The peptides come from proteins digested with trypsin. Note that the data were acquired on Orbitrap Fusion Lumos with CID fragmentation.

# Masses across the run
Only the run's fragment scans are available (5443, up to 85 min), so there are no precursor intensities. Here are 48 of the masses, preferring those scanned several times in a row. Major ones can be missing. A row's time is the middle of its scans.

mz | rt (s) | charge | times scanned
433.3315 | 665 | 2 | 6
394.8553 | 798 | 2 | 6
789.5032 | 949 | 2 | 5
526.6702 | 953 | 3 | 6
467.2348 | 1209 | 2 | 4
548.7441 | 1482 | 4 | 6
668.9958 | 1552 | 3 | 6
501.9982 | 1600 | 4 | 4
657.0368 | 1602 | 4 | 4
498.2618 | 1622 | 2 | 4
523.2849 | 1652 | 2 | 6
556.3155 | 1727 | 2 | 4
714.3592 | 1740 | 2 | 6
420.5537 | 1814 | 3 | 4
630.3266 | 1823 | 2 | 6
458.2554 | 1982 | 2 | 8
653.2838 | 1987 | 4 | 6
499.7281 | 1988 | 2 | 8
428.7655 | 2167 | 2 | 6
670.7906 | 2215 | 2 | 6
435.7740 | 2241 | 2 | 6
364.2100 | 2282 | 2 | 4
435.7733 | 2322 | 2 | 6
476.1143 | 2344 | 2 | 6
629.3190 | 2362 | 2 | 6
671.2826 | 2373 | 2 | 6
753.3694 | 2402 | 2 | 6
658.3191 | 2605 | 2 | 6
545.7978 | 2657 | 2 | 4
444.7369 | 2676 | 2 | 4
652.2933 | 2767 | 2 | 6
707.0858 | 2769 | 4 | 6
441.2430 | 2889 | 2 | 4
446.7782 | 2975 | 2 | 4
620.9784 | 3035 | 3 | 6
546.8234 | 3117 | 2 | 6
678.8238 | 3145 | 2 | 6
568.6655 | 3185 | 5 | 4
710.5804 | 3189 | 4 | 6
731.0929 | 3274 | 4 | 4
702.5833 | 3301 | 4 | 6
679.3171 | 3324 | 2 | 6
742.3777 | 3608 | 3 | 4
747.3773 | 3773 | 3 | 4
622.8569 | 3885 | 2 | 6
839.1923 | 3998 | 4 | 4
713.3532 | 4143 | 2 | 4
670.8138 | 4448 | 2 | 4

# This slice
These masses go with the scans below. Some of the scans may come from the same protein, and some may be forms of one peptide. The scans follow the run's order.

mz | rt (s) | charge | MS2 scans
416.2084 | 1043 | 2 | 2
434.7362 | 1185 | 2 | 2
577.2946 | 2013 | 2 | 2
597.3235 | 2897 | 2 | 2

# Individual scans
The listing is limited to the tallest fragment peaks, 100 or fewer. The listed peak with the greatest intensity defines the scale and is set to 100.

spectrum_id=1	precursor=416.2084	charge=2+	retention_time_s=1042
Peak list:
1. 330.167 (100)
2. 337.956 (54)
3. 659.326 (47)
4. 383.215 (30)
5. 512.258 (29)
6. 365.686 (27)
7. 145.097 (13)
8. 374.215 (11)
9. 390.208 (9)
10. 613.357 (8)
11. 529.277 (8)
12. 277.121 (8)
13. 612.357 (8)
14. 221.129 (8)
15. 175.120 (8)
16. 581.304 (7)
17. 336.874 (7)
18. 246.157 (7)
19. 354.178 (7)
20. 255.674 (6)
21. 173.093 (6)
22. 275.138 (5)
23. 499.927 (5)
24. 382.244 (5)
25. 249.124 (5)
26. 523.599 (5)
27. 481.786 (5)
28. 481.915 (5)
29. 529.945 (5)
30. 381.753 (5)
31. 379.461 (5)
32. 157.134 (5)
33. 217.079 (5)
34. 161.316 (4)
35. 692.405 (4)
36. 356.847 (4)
Peak annotations: y1 175.120, y2 246.157, y3 383.215, y4 512.258, y5 659.326, y5(2+) 330.167, y6(2+) 365.686, b2 173.093, a2 145.097, internal FE-CO 249.124, internal FE 277.121
Peptide call: TAFEHAR
Confidence: 99%

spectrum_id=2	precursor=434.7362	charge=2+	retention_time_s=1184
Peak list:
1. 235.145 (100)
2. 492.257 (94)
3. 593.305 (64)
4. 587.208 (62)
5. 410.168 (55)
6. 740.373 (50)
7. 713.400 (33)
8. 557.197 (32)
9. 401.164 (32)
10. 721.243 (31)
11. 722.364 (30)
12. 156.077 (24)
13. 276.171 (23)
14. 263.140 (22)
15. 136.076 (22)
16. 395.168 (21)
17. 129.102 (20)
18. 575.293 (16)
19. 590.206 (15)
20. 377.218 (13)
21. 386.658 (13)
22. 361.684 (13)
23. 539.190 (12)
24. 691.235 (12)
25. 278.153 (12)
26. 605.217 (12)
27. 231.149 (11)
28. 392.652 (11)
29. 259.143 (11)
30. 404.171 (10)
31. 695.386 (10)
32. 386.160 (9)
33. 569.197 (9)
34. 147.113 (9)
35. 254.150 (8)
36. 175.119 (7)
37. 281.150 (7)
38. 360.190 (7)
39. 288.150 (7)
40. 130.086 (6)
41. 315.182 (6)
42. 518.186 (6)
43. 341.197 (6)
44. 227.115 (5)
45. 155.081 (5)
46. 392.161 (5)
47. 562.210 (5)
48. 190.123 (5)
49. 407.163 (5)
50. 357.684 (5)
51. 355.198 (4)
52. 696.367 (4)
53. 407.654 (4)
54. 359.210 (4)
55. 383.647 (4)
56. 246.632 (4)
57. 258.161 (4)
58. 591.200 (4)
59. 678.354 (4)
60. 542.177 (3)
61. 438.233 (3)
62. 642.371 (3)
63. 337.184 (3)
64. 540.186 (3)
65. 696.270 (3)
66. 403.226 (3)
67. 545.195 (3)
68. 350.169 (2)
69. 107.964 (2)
Peak annotations: y1 156.077, y2 227.115, y5 492.257, y5(2+) 246.632, y6 593.305, y7 740.373, b2 276.171, b3 377.218, b7 713.400, y6-H2O 575.293, y6-H2O(2+) 288.150, y7-H2O 722.364, y7-H2O(2+) 361.684, b2-H2O 258.161, b2-NH3 259.143, b3-H2O 359.210, b3-NH3 360.190, b7-H2O 695.386, b7-NH3 696.367
Peptide call: KFTPPAAH
Confidence: 99%

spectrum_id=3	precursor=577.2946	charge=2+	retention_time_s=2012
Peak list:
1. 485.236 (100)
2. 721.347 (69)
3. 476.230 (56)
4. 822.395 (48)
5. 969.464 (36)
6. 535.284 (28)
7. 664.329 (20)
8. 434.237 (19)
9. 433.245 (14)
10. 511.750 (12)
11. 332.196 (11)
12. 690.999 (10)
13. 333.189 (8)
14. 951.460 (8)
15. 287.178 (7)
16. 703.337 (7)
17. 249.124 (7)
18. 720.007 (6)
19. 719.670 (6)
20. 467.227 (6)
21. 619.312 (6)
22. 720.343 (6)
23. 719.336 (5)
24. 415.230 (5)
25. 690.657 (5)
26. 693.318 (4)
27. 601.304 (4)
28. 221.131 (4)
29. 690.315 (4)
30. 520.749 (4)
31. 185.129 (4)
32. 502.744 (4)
Peak annotations: y4 434.237, y5 535.284, y6 664.329, y7 721.347, y8 822.395, y9 969.464, y9(2+) 485.236, y10(2+) 520.749, b2 185.129, b3 332.196, b4 433.245, b6 619.312, y7-H2O 703.337, y9-H2O 951.460, y9-H2O(2+) 476.230, y10-H2O(2+) 511.750, b4-H2O 415.230, b6-H2O 601.304, internal FT-CO 221.131, internal FT 249.124
Peptide call: IAFTGETSTGR[Methyl]
Confidence: 75%
Other possibilities: other (25%)

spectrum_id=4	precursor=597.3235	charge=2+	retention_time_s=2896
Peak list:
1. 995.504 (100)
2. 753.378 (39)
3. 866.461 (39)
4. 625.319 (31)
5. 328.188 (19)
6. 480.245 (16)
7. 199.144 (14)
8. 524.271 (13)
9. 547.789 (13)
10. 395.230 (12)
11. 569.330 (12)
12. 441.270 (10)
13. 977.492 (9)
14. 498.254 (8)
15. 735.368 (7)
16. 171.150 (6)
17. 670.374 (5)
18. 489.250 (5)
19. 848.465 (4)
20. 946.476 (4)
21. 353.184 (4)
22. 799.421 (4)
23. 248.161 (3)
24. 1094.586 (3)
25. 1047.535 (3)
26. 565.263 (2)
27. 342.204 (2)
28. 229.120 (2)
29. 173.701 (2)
Peak annotations: none
Peptide call: none found

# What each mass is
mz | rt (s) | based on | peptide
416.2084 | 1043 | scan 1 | TAFEHAR
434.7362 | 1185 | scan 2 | KFTPPAAH
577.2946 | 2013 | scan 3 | IAFTGETSTGR[Methyl] (uncertain)
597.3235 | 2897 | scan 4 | unlabelled